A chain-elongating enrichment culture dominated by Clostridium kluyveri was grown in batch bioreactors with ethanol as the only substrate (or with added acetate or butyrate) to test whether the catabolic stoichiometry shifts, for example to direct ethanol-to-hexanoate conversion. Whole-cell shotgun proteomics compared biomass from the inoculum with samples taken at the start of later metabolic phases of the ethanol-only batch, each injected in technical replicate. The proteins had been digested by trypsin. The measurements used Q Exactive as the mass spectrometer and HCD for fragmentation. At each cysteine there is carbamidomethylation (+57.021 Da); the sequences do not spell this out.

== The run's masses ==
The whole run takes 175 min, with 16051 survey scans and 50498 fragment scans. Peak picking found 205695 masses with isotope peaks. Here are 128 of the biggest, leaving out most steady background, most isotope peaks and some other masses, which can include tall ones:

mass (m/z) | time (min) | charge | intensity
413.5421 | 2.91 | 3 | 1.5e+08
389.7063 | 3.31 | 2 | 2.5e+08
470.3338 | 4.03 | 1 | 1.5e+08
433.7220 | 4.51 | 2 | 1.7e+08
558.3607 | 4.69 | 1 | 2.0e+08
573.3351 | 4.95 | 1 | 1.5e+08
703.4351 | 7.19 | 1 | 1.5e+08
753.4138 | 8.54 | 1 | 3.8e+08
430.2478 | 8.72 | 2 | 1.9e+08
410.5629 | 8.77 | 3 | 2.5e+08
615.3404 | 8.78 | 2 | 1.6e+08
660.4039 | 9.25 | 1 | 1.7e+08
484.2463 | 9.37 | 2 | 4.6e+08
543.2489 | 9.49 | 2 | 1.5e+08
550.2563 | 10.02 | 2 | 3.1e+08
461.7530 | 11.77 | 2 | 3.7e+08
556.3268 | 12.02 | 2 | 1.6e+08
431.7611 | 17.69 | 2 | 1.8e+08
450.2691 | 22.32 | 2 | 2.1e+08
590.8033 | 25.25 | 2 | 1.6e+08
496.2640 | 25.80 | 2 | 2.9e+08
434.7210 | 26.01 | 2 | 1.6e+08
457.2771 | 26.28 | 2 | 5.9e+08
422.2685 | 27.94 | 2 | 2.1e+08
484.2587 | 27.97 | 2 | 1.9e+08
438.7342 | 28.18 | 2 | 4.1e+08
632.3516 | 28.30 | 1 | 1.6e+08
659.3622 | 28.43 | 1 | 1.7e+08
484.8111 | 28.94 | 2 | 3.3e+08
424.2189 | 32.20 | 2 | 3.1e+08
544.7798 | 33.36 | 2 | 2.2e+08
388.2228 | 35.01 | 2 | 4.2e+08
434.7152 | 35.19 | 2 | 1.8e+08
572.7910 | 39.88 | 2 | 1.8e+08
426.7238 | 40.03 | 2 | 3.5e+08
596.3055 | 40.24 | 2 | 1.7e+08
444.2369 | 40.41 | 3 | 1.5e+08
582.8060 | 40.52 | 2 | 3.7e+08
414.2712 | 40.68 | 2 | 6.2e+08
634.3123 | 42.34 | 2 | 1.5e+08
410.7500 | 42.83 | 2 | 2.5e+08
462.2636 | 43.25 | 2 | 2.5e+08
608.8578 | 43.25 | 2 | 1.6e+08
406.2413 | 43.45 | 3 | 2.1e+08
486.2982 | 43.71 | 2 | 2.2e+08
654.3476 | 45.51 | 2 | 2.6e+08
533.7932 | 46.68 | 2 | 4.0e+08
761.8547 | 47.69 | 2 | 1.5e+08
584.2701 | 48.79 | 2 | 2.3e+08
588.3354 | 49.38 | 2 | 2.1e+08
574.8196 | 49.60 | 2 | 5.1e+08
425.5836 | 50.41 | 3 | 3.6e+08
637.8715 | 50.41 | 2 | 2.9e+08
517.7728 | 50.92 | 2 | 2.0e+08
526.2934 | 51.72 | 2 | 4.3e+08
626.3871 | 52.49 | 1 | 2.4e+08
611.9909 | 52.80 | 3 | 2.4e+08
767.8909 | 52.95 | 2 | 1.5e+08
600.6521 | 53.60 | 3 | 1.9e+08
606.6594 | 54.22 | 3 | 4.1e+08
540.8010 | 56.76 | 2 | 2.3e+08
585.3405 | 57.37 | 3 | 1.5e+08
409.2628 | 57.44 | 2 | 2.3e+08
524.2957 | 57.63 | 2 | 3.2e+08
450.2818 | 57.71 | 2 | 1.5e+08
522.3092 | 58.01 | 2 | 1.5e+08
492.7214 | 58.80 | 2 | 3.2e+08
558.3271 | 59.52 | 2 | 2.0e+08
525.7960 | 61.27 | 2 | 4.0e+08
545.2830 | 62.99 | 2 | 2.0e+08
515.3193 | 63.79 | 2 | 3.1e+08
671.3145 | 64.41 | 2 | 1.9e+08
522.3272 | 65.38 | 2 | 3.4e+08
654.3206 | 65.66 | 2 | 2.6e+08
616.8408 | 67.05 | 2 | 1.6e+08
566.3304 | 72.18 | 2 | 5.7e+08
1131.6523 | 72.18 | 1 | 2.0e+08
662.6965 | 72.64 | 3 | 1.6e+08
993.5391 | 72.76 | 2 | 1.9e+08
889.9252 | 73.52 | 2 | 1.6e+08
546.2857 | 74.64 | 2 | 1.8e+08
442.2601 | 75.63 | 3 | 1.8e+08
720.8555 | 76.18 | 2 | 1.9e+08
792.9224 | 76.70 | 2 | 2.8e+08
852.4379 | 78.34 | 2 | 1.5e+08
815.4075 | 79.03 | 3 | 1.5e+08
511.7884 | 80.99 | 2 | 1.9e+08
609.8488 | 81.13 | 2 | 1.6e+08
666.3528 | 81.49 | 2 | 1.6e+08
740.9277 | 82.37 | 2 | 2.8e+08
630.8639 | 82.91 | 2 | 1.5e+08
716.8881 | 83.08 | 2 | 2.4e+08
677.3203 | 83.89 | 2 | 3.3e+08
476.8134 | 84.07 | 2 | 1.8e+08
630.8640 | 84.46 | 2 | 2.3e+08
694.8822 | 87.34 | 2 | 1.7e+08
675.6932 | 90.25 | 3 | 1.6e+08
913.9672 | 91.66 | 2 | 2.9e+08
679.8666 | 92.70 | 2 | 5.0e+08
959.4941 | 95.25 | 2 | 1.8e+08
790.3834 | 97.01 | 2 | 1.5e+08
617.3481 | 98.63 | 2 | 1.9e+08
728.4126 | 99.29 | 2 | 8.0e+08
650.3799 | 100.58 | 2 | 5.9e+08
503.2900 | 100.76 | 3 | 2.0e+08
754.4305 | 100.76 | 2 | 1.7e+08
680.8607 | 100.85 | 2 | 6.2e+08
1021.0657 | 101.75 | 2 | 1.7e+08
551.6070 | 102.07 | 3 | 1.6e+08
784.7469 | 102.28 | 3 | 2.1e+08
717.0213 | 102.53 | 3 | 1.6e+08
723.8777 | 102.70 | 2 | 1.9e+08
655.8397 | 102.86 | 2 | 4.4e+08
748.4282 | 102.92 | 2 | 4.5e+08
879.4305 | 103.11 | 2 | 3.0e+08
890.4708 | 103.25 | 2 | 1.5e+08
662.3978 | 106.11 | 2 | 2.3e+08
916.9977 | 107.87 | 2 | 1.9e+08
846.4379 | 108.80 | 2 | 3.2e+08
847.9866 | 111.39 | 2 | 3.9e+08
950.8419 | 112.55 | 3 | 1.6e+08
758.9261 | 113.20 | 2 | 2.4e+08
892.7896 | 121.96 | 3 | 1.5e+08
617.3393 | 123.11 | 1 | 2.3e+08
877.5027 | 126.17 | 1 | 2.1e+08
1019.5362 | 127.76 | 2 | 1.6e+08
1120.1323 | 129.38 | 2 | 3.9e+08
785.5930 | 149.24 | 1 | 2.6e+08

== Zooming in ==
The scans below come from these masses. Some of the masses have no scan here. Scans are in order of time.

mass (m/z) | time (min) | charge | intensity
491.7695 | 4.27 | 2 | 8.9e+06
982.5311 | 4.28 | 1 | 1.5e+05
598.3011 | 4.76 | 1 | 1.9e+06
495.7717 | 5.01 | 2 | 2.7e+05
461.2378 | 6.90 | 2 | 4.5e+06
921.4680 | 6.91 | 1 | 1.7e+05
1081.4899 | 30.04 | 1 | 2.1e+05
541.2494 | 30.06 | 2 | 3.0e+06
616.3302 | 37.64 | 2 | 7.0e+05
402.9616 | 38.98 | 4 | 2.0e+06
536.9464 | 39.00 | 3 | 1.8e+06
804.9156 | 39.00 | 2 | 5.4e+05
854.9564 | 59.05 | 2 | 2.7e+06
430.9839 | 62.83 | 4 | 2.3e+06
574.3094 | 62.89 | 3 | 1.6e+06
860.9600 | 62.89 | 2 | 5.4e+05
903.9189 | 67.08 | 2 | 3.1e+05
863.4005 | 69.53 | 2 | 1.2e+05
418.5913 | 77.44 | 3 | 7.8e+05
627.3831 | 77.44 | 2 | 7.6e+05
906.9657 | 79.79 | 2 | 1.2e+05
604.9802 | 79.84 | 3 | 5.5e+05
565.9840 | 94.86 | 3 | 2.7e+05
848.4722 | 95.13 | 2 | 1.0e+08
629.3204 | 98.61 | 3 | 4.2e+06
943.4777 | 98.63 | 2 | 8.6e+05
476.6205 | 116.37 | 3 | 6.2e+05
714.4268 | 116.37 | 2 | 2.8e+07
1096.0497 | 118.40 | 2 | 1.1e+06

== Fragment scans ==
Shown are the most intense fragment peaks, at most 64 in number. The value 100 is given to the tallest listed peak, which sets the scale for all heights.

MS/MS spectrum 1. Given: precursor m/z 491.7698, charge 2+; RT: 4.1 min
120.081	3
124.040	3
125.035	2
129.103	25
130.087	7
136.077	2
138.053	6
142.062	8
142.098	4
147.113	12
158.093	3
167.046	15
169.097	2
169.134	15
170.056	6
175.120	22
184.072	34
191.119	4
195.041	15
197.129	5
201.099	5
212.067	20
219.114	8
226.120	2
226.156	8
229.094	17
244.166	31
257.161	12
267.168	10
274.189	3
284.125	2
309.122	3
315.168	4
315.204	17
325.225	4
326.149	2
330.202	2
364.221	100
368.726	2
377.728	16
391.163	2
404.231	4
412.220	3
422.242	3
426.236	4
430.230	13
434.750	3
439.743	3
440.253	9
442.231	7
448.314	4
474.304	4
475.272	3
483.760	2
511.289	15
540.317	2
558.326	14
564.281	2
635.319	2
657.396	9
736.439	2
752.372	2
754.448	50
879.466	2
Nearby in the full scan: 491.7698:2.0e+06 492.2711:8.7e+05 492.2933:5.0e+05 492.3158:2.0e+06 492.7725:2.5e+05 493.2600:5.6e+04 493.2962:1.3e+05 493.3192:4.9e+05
Proposed peptides: {"NNPVKDAPK": "very high, 99%"}
Fragment matches:
754.448 → y7
244.166 → y2
129.103 → y1-H2O
212.067 → b2-NH3
229.094 → b2
315.204 → y3
377.728 → y7++
511.289 → internal PVKDA
558.326 → y5
430.230 → y4
147.113 → y1
657.396 → y6
440.253 → internal PVKD
226.156 → y2-H2O
130.087 → y1-NH3
201.099 → a2
426.236 → y8-NH3++
325.225 → internal PVK
315.168 → internal KDA
412.220 → y4-H2O
309.122 → b3-NH3
434.750 → y8++
284.125 → internal DAP
368.726 → y7-H2O++
540.317 → y5-H2O
326.149 → b3
736.439 → y7-H2O

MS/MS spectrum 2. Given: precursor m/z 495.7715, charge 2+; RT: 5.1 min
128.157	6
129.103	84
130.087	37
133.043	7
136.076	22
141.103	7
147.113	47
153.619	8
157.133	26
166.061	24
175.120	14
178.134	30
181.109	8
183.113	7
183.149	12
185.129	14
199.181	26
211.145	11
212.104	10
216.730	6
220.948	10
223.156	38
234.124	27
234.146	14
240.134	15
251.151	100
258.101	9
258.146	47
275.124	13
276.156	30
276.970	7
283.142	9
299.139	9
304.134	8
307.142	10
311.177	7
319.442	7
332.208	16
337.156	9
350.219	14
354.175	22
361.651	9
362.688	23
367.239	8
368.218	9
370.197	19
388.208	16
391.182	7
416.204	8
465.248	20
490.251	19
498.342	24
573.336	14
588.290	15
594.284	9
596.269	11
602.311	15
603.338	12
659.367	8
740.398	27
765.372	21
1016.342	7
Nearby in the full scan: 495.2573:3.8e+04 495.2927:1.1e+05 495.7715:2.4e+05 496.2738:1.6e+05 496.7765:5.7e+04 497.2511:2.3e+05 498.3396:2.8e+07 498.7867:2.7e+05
Proposed peptides: {"LHHLVDEK": "high, 95%"}
Fragment matches:
251.151 → b2
129.103 → y1-H2O
147.113 → y1
258.146 → y2-H2O
223.156 → a2
130.087 → y1-NH3
276.156 → y2
740.398 → y6
465.248 → internal HLVD
370.197 → b3-H2O
490.251 → y4
388.208 → b3
350.219 → internal HLV
603.338 → y5
391.182 → y3

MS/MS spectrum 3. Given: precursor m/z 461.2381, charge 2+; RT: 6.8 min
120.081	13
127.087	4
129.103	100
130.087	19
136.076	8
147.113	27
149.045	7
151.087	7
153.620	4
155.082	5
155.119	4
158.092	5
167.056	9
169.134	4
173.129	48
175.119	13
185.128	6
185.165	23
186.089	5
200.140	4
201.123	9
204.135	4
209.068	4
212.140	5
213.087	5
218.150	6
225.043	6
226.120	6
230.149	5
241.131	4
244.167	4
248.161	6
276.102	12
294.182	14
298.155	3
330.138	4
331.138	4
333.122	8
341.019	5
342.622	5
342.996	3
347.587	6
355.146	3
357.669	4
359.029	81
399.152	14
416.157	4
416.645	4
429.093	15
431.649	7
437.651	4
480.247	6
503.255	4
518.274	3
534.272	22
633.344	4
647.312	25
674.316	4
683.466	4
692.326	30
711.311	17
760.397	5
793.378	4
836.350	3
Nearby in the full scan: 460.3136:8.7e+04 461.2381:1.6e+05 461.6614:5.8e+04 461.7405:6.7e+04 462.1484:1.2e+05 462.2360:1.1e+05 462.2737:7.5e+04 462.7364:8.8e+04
Proposed peptides: {"KTPDGEFK": "high, 85%"}
Fragment matches:
129.103 → y1-H2O
692.326 → y6
147.113 → y1
130.087 → y1-NH3
294.182 → y2
120.081 → Imm-F
480.247 → y4
212.140 → b2-H2O
230.149 → b2
674.316 → y6-H2O
793.378 → y7

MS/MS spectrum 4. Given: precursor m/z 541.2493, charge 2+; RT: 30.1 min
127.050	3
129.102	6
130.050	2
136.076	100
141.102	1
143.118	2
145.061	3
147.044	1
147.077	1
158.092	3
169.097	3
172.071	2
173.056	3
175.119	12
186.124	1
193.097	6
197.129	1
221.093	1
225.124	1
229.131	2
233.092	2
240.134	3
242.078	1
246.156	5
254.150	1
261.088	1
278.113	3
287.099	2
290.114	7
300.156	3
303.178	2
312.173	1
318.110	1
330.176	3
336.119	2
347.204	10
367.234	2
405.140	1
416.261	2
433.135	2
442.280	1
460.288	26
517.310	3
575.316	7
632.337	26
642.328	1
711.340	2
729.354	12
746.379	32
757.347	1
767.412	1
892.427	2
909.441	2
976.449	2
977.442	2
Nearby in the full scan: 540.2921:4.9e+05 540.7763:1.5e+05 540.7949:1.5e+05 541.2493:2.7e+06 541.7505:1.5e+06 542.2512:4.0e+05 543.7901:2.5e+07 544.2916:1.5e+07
Proposed peptides: {"DGYNGDLTAR": "very high, 99%"}
Fragment matches:
136.076 → Imm-Y
746.379 → y7
632.337 → y6
460.288 → y4
175.119 → y1
729.354 → y7-NH3
347.204 → y3
575.316 → y5
193.097 → internal GY-CO
246.156 → y2
278.113 → internal YN
145.061 → a2
173.056 → b2
158.092 → y1-NH3
330.176 → y3-NH3
229.131 → y2-NH3
909.441 → y8
287.099 → internal NGD
336.119 → b3
172.071 → internal NG
433.135 → b4-NH3
318.110 → b3-H2O
221.093 → internal GY
442.280 → y4-H2O

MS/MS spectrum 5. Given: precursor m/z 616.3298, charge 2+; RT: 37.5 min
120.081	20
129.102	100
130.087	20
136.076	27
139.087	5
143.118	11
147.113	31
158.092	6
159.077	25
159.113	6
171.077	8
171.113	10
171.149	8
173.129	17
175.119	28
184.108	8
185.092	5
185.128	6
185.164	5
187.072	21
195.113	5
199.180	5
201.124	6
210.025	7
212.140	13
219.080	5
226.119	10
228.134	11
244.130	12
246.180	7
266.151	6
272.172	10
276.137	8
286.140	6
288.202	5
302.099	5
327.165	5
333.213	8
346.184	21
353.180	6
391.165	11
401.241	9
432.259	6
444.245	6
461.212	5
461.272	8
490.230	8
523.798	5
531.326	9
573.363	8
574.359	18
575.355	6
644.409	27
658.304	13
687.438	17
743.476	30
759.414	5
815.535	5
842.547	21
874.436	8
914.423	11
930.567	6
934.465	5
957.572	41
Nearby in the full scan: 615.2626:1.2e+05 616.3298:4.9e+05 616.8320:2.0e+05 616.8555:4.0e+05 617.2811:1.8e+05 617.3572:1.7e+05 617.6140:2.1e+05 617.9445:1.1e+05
Proposed peptides: {"DADDKIIQSVK": "very high, 99%"}
Fragment matches:
129.102 → y1-H2O
147.113 → y1
159.077 → a2
187.072 → b2
130.087 → y1-NH3
574.359 → y5
687.438 → y6
658.304 → b6
461.272 → y4
333.213 → y3
246.180 → y2
444.245 → y4-NH3
930.567 → y8
815.535 → y7
302.099 → b3

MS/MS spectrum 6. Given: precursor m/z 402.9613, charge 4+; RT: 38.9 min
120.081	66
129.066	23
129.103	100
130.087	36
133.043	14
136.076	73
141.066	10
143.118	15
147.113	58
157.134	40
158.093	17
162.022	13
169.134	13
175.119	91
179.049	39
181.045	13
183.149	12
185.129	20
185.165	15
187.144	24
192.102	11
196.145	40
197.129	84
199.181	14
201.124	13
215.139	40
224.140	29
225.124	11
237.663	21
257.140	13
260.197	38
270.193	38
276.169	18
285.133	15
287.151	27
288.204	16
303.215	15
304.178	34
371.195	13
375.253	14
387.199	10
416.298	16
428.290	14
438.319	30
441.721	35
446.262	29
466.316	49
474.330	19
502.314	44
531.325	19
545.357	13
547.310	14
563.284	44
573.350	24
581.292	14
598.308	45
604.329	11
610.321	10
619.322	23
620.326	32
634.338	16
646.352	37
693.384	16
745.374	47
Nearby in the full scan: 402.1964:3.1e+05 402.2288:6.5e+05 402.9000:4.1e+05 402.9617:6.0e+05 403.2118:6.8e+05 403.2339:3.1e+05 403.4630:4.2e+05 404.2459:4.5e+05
Proposed peptides: {"QLLESGVHFGHQTR": "high, 90%"}
Fragment matches:
175.119 → y1
120.081 → Imm-F
745.374 → y6
598.308 → y5
563.284 → y10++
441.721 → y7++
224.140 → b2-H2O
276.169 → y2
158.093 → y1-NH3
225.124 → b2-NH3
387.199 → y3-NH3
610.321 → b6-H2O

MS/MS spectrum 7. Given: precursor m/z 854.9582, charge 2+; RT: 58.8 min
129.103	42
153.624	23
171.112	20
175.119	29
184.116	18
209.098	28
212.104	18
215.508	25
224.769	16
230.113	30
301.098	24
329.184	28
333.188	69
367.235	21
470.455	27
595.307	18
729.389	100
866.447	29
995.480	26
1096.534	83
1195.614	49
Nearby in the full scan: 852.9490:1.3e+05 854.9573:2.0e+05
Proposed peptides: {"IGITQVTEHPALDSAR picked at isotope +1": "very high, 99%"}
Fragment matches:
729.389 → y7
1096.534 → y10
333.188 → y3
1195.614 → y11
230.113 → internal TQ
175.119 → y1
866.447 → y8
329.184 → internal TQV
995.480 → y9
367.235 → b4-H2O
171.112 → b2
212.104 → internal TQ-H2O

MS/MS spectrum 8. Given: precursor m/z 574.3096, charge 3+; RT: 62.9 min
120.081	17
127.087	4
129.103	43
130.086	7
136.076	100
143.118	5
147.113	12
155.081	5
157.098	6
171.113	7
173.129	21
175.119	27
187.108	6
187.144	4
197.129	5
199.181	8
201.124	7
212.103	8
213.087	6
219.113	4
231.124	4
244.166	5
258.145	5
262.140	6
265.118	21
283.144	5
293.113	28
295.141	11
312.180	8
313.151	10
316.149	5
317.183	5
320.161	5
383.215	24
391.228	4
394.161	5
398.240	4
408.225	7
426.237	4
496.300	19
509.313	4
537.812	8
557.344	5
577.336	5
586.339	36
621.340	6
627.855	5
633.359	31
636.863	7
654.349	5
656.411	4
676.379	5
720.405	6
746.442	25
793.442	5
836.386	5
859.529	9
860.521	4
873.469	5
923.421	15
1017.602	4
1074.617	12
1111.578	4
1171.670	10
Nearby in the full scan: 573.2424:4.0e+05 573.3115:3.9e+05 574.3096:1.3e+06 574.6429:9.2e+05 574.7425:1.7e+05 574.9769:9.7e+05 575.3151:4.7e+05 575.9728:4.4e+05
Proposed peptides: {"GVYETPGGTLIHIAHR": "very high, 99%"}
Fragment matches:
136.076 → Imm-Y
129.103 → a2
586.339 → y11++
633.359 → y5
293.113 → internal YE
175.119 → y1
746.442 → y6
383.215 → y3
265.118 → internal YE-CO
496.300 → y4
1074.617 → y10
1171.670 → y11
313.151 → internal TPGG
859.529 → y7
212.103 → internal PGG
537.812 → y10++
312.180 → y2
636.863 → y12++
157.098 → b2
394.161 → internal YET
320.161 → b3
577.336 → y11-H2O++
155.081 → internal PG
317.183 → y5++
627.855 → y12-H2O++
426.237 → internal PGGTL
127.087 → internal PG-CO
1017.602 → y9

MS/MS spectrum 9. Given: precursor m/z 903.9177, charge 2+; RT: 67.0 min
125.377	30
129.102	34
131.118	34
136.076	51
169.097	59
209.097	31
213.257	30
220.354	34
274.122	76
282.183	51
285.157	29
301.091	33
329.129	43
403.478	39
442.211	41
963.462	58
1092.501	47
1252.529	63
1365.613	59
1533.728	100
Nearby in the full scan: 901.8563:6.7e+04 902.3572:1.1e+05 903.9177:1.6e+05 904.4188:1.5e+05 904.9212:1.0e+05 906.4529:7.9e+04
Proposed peptides: {"ICPALCEGSCTLGVNR": "high, 90%"}
Fragment matches:
1533.728 → y14
274.122 → b2
1252.529 → y11
1365.613 → y12
169.097 → internal PA
963.462 → y9
1092.501 → y10
442.211 → b4

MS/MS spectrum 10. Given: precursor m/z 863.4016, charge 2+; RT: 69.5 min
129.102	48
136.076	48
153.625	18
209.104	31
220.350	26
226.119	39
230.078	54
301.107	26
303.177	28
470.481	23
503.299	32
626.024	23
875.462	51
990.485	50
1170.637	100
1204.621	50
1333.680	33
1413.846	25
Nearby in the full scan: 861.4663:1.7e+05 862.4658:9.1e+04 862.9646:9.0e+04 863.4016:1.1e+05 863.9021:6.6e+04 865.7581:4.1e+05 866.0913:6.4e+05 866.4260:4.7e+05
Proposed peptides: {"DNYETLDGTDVTVAGR": "high, 90%"}
Fragment matches:
230.078 → b2
875.462 → y9
990.485 → y10
1204.621 → y12
136.076 → Imm-Y
1333.680 → y13
503.299 → y5
303.177 → y3

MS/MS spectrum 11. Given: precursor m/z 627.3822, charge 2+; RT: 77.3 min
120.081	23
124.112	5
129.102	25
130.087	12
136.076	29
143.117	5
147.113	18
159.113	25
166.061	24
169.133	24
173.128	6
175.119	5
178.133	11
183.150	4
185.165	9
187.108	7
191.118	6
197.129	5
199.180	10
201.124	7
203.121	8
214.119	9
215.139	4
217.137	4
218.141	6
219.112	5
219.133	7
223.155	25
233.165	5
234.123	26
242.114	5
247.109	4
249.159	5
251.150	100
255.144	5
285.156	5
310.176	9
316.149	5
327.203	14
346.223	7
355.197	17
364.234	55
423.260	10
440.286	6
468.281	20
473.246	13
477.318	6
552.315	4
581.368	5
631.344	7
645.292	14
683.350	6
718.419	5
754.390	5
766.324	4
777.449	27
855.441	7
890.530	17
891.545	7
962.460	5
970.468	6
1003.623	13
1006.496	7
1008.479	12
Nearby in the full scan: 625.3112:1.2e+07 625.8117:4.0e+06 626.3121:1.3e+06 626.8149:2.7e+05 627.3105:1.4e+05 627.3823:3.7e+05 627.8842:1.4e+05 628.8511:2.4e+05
Proposed peptides: {"LHIIPSGILYK": "very high, 99%"}
Fragment matches:
251.150 → b2
364.234 → b3
136.076 → Imm-Y
777.449 → y7
129.102 → y1-H2O
223.155 → a2
468.281 → internal PSGIL
147.113 → y1
890.530 → y8
355.197 → internal IPSG
1003.623 → y9
130.087 → y1-NH3
423.260 → y3
310.176 → y2
346.223 → b3-H2O
631.344 → internal PSGILY
477.318 → b4
242.114 → internal PSG
718.419 → b7

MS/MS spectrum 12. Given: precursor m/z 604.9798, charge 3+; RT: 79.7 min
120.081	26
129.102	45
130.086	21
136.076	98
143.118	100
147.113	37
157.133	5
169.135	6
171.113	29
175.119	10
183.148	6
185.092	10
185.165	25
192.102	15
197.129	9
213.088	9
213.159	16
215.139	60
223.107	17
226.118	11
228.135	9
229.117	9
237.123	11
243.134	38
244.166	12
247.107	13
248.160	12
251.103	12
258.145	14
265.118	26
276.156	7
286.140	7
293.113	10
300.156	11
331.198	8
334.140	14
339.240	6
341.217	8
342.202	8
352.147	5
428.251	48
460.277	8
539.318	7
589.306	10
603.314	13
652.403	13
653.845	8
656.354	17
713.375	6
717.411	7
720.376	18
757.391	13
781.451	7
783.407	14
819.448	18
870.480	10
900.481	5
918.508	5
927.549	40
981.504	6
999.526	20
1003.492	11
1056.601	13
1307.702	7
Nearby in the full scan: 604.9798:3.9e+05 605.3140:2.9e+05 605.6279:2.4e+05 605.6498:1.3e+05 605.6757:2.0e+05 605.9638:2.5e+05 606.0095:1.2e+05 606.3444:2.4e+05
Proposed peptides: {"IEYTSYEPLKEAIEK": "very high, 99%"}
Fragment matches:
136.076 → Imm-Y
215.139 → a2
129.102 → y1-H2O
927.549 → y8
243.134 → b2
147.113 → y1
130.086 → y1-NH3
334.140 → internal YTS-H2O
258.145 → y2-H2O
1056.601 → y9
652.403 → internal PLKEAI
460.277 → y4
653.845 → y11++
717.411 → y6
539.318 → internal PLKEA
276.156 → y2
339.240 → internal PLK
352.147 → internal YTS

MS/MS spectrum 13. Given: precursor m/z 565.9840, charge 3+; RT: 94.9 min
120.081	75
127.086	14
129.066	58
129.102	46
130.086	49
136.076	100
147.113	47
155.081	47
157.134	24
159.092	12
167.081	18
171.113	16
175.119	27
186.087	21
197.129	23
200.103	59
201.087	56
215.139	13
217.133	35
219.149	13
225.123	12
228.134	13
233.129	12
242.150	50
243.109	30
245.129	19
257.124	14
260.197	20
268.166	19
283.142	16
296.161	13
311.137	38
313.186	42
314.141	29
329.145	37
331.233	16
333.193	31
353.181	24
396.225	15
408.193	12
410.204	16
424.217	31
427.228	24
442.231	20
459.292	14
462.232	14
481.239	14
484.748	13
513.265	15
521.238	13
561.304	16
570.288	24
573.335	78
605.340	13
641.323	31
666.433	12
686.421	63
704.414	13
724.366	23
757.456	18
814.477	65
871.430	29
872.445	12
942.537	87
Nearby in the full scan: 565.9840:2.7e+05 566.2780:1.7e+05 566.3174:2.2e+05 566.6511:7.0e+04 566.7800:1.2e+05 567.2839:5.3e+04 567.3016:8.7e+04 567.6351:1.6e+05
Proposed peptides: {"GAAEIQAIGAGALNQAIK": "very high, 99%"}
Fragment matches:
942.537 → y10
573.335 → y5
814.477 → y8
686.421 → y6
200.103 → b3
129.066 → b2
201.087 → internal AE
242.150 → internal IQ
130.086 → y1-NH3
147.113 → y1
129.102 → y1-H2O
313.186 → internal IQA
311.137 → b4-H2O
329.145 → b4
424.217 → b5-H2O
641.323 → b7
243.109 → internal NQ
427.228 → internal ALNQ
570.288 → b6
186.087 → internal GAG
442.231 → b5
260.197 → y2
757.456 → y7
171.113 → internal IG
331.233 → y3
257.124 → internal GAGA
459.292 → y4
228.134 → internal LN

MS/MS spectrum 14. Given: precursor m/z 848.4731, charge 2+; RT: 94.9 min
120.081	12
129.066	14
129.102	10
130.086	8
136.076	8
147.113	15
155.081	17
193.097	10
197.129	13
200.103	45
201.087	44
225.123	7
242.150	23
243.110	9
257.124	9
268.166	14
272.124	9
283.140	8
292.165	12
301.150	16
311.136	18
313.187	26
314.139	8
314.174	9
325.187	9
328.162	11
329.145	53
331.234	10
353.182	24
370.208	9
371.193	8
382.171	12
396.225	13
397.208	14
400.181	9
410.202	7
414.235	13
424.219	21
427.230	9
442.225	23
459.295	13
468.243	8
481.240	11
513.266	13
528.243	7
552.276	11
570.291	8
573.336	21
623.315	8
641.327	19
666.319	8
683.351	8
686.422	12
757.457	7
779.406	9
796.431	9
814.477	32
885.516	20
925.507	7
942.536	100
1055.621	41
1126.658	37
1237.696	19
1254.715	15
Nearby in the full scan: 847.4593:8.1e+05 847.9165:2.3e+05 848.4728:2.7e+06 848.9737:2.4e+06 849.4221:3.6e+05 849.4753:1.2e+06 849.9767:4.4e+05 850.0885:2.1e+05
The same neutral mass as scan 13, at another charge and at about the same time. Shared peaks include that scan's y1, y3, y4, y5, y6, y7, y8 and y10.
Proposed peptides: {"GAAEIQAIGAGALNQAIK": "very high, 99%"}
Fragment matches:
942.536 → y10
329.145 → b4
200.103 → b3
201.087 → internal AE
1055.621 → y11
1126.658 → y12
814.477 → y8
313.187 → internal IQA
353.182 → internal EIQ-H2O
242.150 → internal IQ
424.219 → b5-H2O
573.336 → y5
885.516 → y9
1237.696 → y13-NH3
641.327 → b7
311.136 → b4-H2O
301.150 → a4
147.113 → y1
1254.715 → y13
129.066 → b2
459.295 → y4
686.422 → y6
552.276 → b6-H2O
331.234 → y3
129.102 → y1-H2O
257.124 → internal GAGA
427.230 → internal ALNQ
370.208 → internal QAIG
243.110 → internal NQ
272.124 → internal AAE
130.086 → y1-NH3
371.193 → internal EIQ
623.315 → b7-H2O
570.291 → b6
757.457 → y7
925.507 → y10-NH3

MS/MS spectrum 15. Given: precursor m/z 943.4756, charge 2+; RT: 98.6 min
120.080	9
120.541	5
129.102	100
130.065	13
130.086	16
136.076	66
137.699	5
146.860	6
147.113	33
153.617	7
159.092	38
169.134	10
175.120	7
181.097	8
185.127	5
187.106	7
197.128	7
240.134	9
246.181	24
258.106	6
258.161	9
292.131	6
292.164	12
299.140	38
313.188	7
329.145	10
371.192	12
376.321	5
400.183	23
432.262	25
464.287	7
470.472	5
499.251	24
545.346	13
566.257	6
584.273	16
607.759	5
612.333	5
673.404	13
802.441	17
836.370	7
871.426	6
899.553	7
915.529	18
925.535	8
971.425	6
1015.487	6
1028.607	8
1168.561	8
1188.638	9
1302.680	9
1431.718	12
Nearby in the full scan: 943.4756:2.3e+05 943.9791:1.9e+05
Proposed peptides: {"YYKENCLIEQLWVK": "very high, 99%"}
Fragment matches:
129.102 → y1-H2O
136.076 → Imm-Y
159.092 → Imm-W
299.140 → a2
147.113 → y1
432.262 → y3
246.181 → y2
915.529 → y7
802.441 → y6
130.086 → y1-NH3
584.273 → b4
545.346 → y4
673.404 → y5
1431.718 → y11
371.192 → internal IEQ
292.164 → internal YK
1188.638 → y9
1302.680 → y10
1028.607 → y8
258.106 → internal EQ
971.425 → b7
566.257 → b4-H2O

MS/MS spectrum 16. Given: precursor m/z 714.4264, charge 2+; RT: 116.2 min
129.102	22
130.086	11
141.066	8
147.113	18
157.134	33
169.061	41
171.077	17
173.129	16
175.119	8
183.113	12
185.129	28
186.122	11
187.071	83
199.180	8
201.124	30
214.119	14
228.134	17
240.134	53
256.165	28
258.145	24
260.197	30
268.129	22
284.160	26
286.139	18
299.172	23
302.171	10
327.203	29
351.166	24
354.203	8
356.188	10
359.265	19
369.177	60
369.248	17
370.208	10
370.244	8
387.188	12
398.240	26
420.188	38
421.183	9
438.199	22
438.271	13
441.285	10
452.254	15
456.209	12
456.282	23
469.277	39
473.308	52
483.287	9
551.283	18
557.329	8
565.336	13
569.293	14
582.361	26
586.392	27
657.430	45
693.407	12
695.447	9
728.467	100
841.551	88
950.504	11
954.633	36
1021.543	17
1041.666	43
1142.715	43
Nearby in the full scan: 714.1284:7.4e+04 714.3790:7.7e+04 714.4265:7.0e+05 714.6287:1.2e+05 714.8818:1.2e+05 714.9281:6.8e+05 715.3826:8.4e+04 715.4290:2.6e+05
Proposed peptides: {"EGVTSLIAAINVLK": "very high, 99%"}
Fragment matches:
728.467 → y7
841.551 → y8
187.071 → b2
369.177 → b4-H2O
473.308 → y4
657.430 → y6
1142.715 → y11
1041.666 → y10
169.061 → b2-H2O
954.633 → y9
157.134 → internal IA-CO
201.124 → internal VT
260.197 → y2
327.203 → internal INV
185.129 → internal IA
256.165 → internal IAA
586.392 → y5
398.240 → internal AINV
284.160 → internal TSL-H2O
258.145 → a3
456.282 → y4-NH3
299.172 → internal AIN
268.129 → b3-H2O
129.102 → y1-H2O
359.265 → y3
286.139 → b3
147.113 → y1
228.134 → internal IN
369.248 → internal LIAA
173.129 → internal VT-CO
214.119 → internal NV
569.293 → b6-H2O
387.188 → b4
456.209 → b5-H2O
183.113 → internal VT-H2O
186.122 → internal NV-CO
130.086 → y1-NH3
370.208 → internal AAIN
302.171 → internal TSL

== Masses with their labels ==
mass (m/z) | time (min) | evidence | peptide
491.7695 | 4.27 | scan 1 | NNPVKDAPK
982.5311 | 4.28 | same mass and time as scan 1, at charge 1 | NNPVKDAPK
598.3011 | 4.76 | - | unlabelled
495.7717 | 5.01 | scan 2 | LHHLVDEK
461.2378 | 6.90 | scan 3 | KTPDGEFK
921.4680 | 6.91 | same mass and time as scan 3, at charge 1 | KTPDGEFK
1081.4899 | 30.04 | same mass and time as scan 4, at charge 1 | DGYNGDLTAR
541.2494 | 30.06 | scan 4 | DGYNGDLTAR
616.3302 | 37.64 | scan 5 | DADDKIIQSVK
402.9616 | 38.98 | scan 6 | QLLESGVHFGHQTR
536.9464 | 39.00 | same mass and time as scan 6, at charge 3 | QLLESGVHFGHQTR
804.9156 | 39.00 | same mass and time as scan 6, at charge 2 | QLLESGVHFGHQTR
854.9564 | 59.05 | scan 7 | IGITQVTEHPALDSAR picked at isotope +1
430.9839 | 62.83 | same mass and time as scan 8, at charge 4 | GVYETPGGTLIHIAHR
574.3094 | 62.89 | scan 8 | GVYETPGGTLIHIAHR
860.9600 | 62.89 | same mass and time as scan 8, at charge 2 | GVYETPGGTLIHIAHR
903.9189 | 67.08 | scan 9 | ICPALCEGSCTLGVNR
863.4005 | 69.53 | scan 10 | DNYETLDGTDVTVAGR
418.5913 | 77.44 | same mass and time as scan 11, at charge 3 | LHIIPSGILYK
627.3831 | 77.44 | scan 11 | LHIIPSGILYK
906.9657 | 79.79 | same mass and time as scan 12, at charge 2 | IEYTSYEPLKEAIEK
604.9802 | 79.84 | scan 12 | IEYTSYEPLKEAIEK
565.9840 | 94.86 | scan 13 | GAAEIQAIGAGALNQAIK
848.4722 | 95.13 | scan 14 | GAAEIQAIGAGALNQAIK
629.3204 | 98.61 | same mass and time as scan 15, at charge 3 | YYKENCLIEQLWVK
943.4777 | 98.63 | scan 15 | YYKENCLIEQLWVK
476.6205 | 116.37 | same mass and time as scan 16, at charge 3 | EGVTSLIAAINVLK
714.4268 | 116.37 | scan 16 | EGVTSLIAAINVLK
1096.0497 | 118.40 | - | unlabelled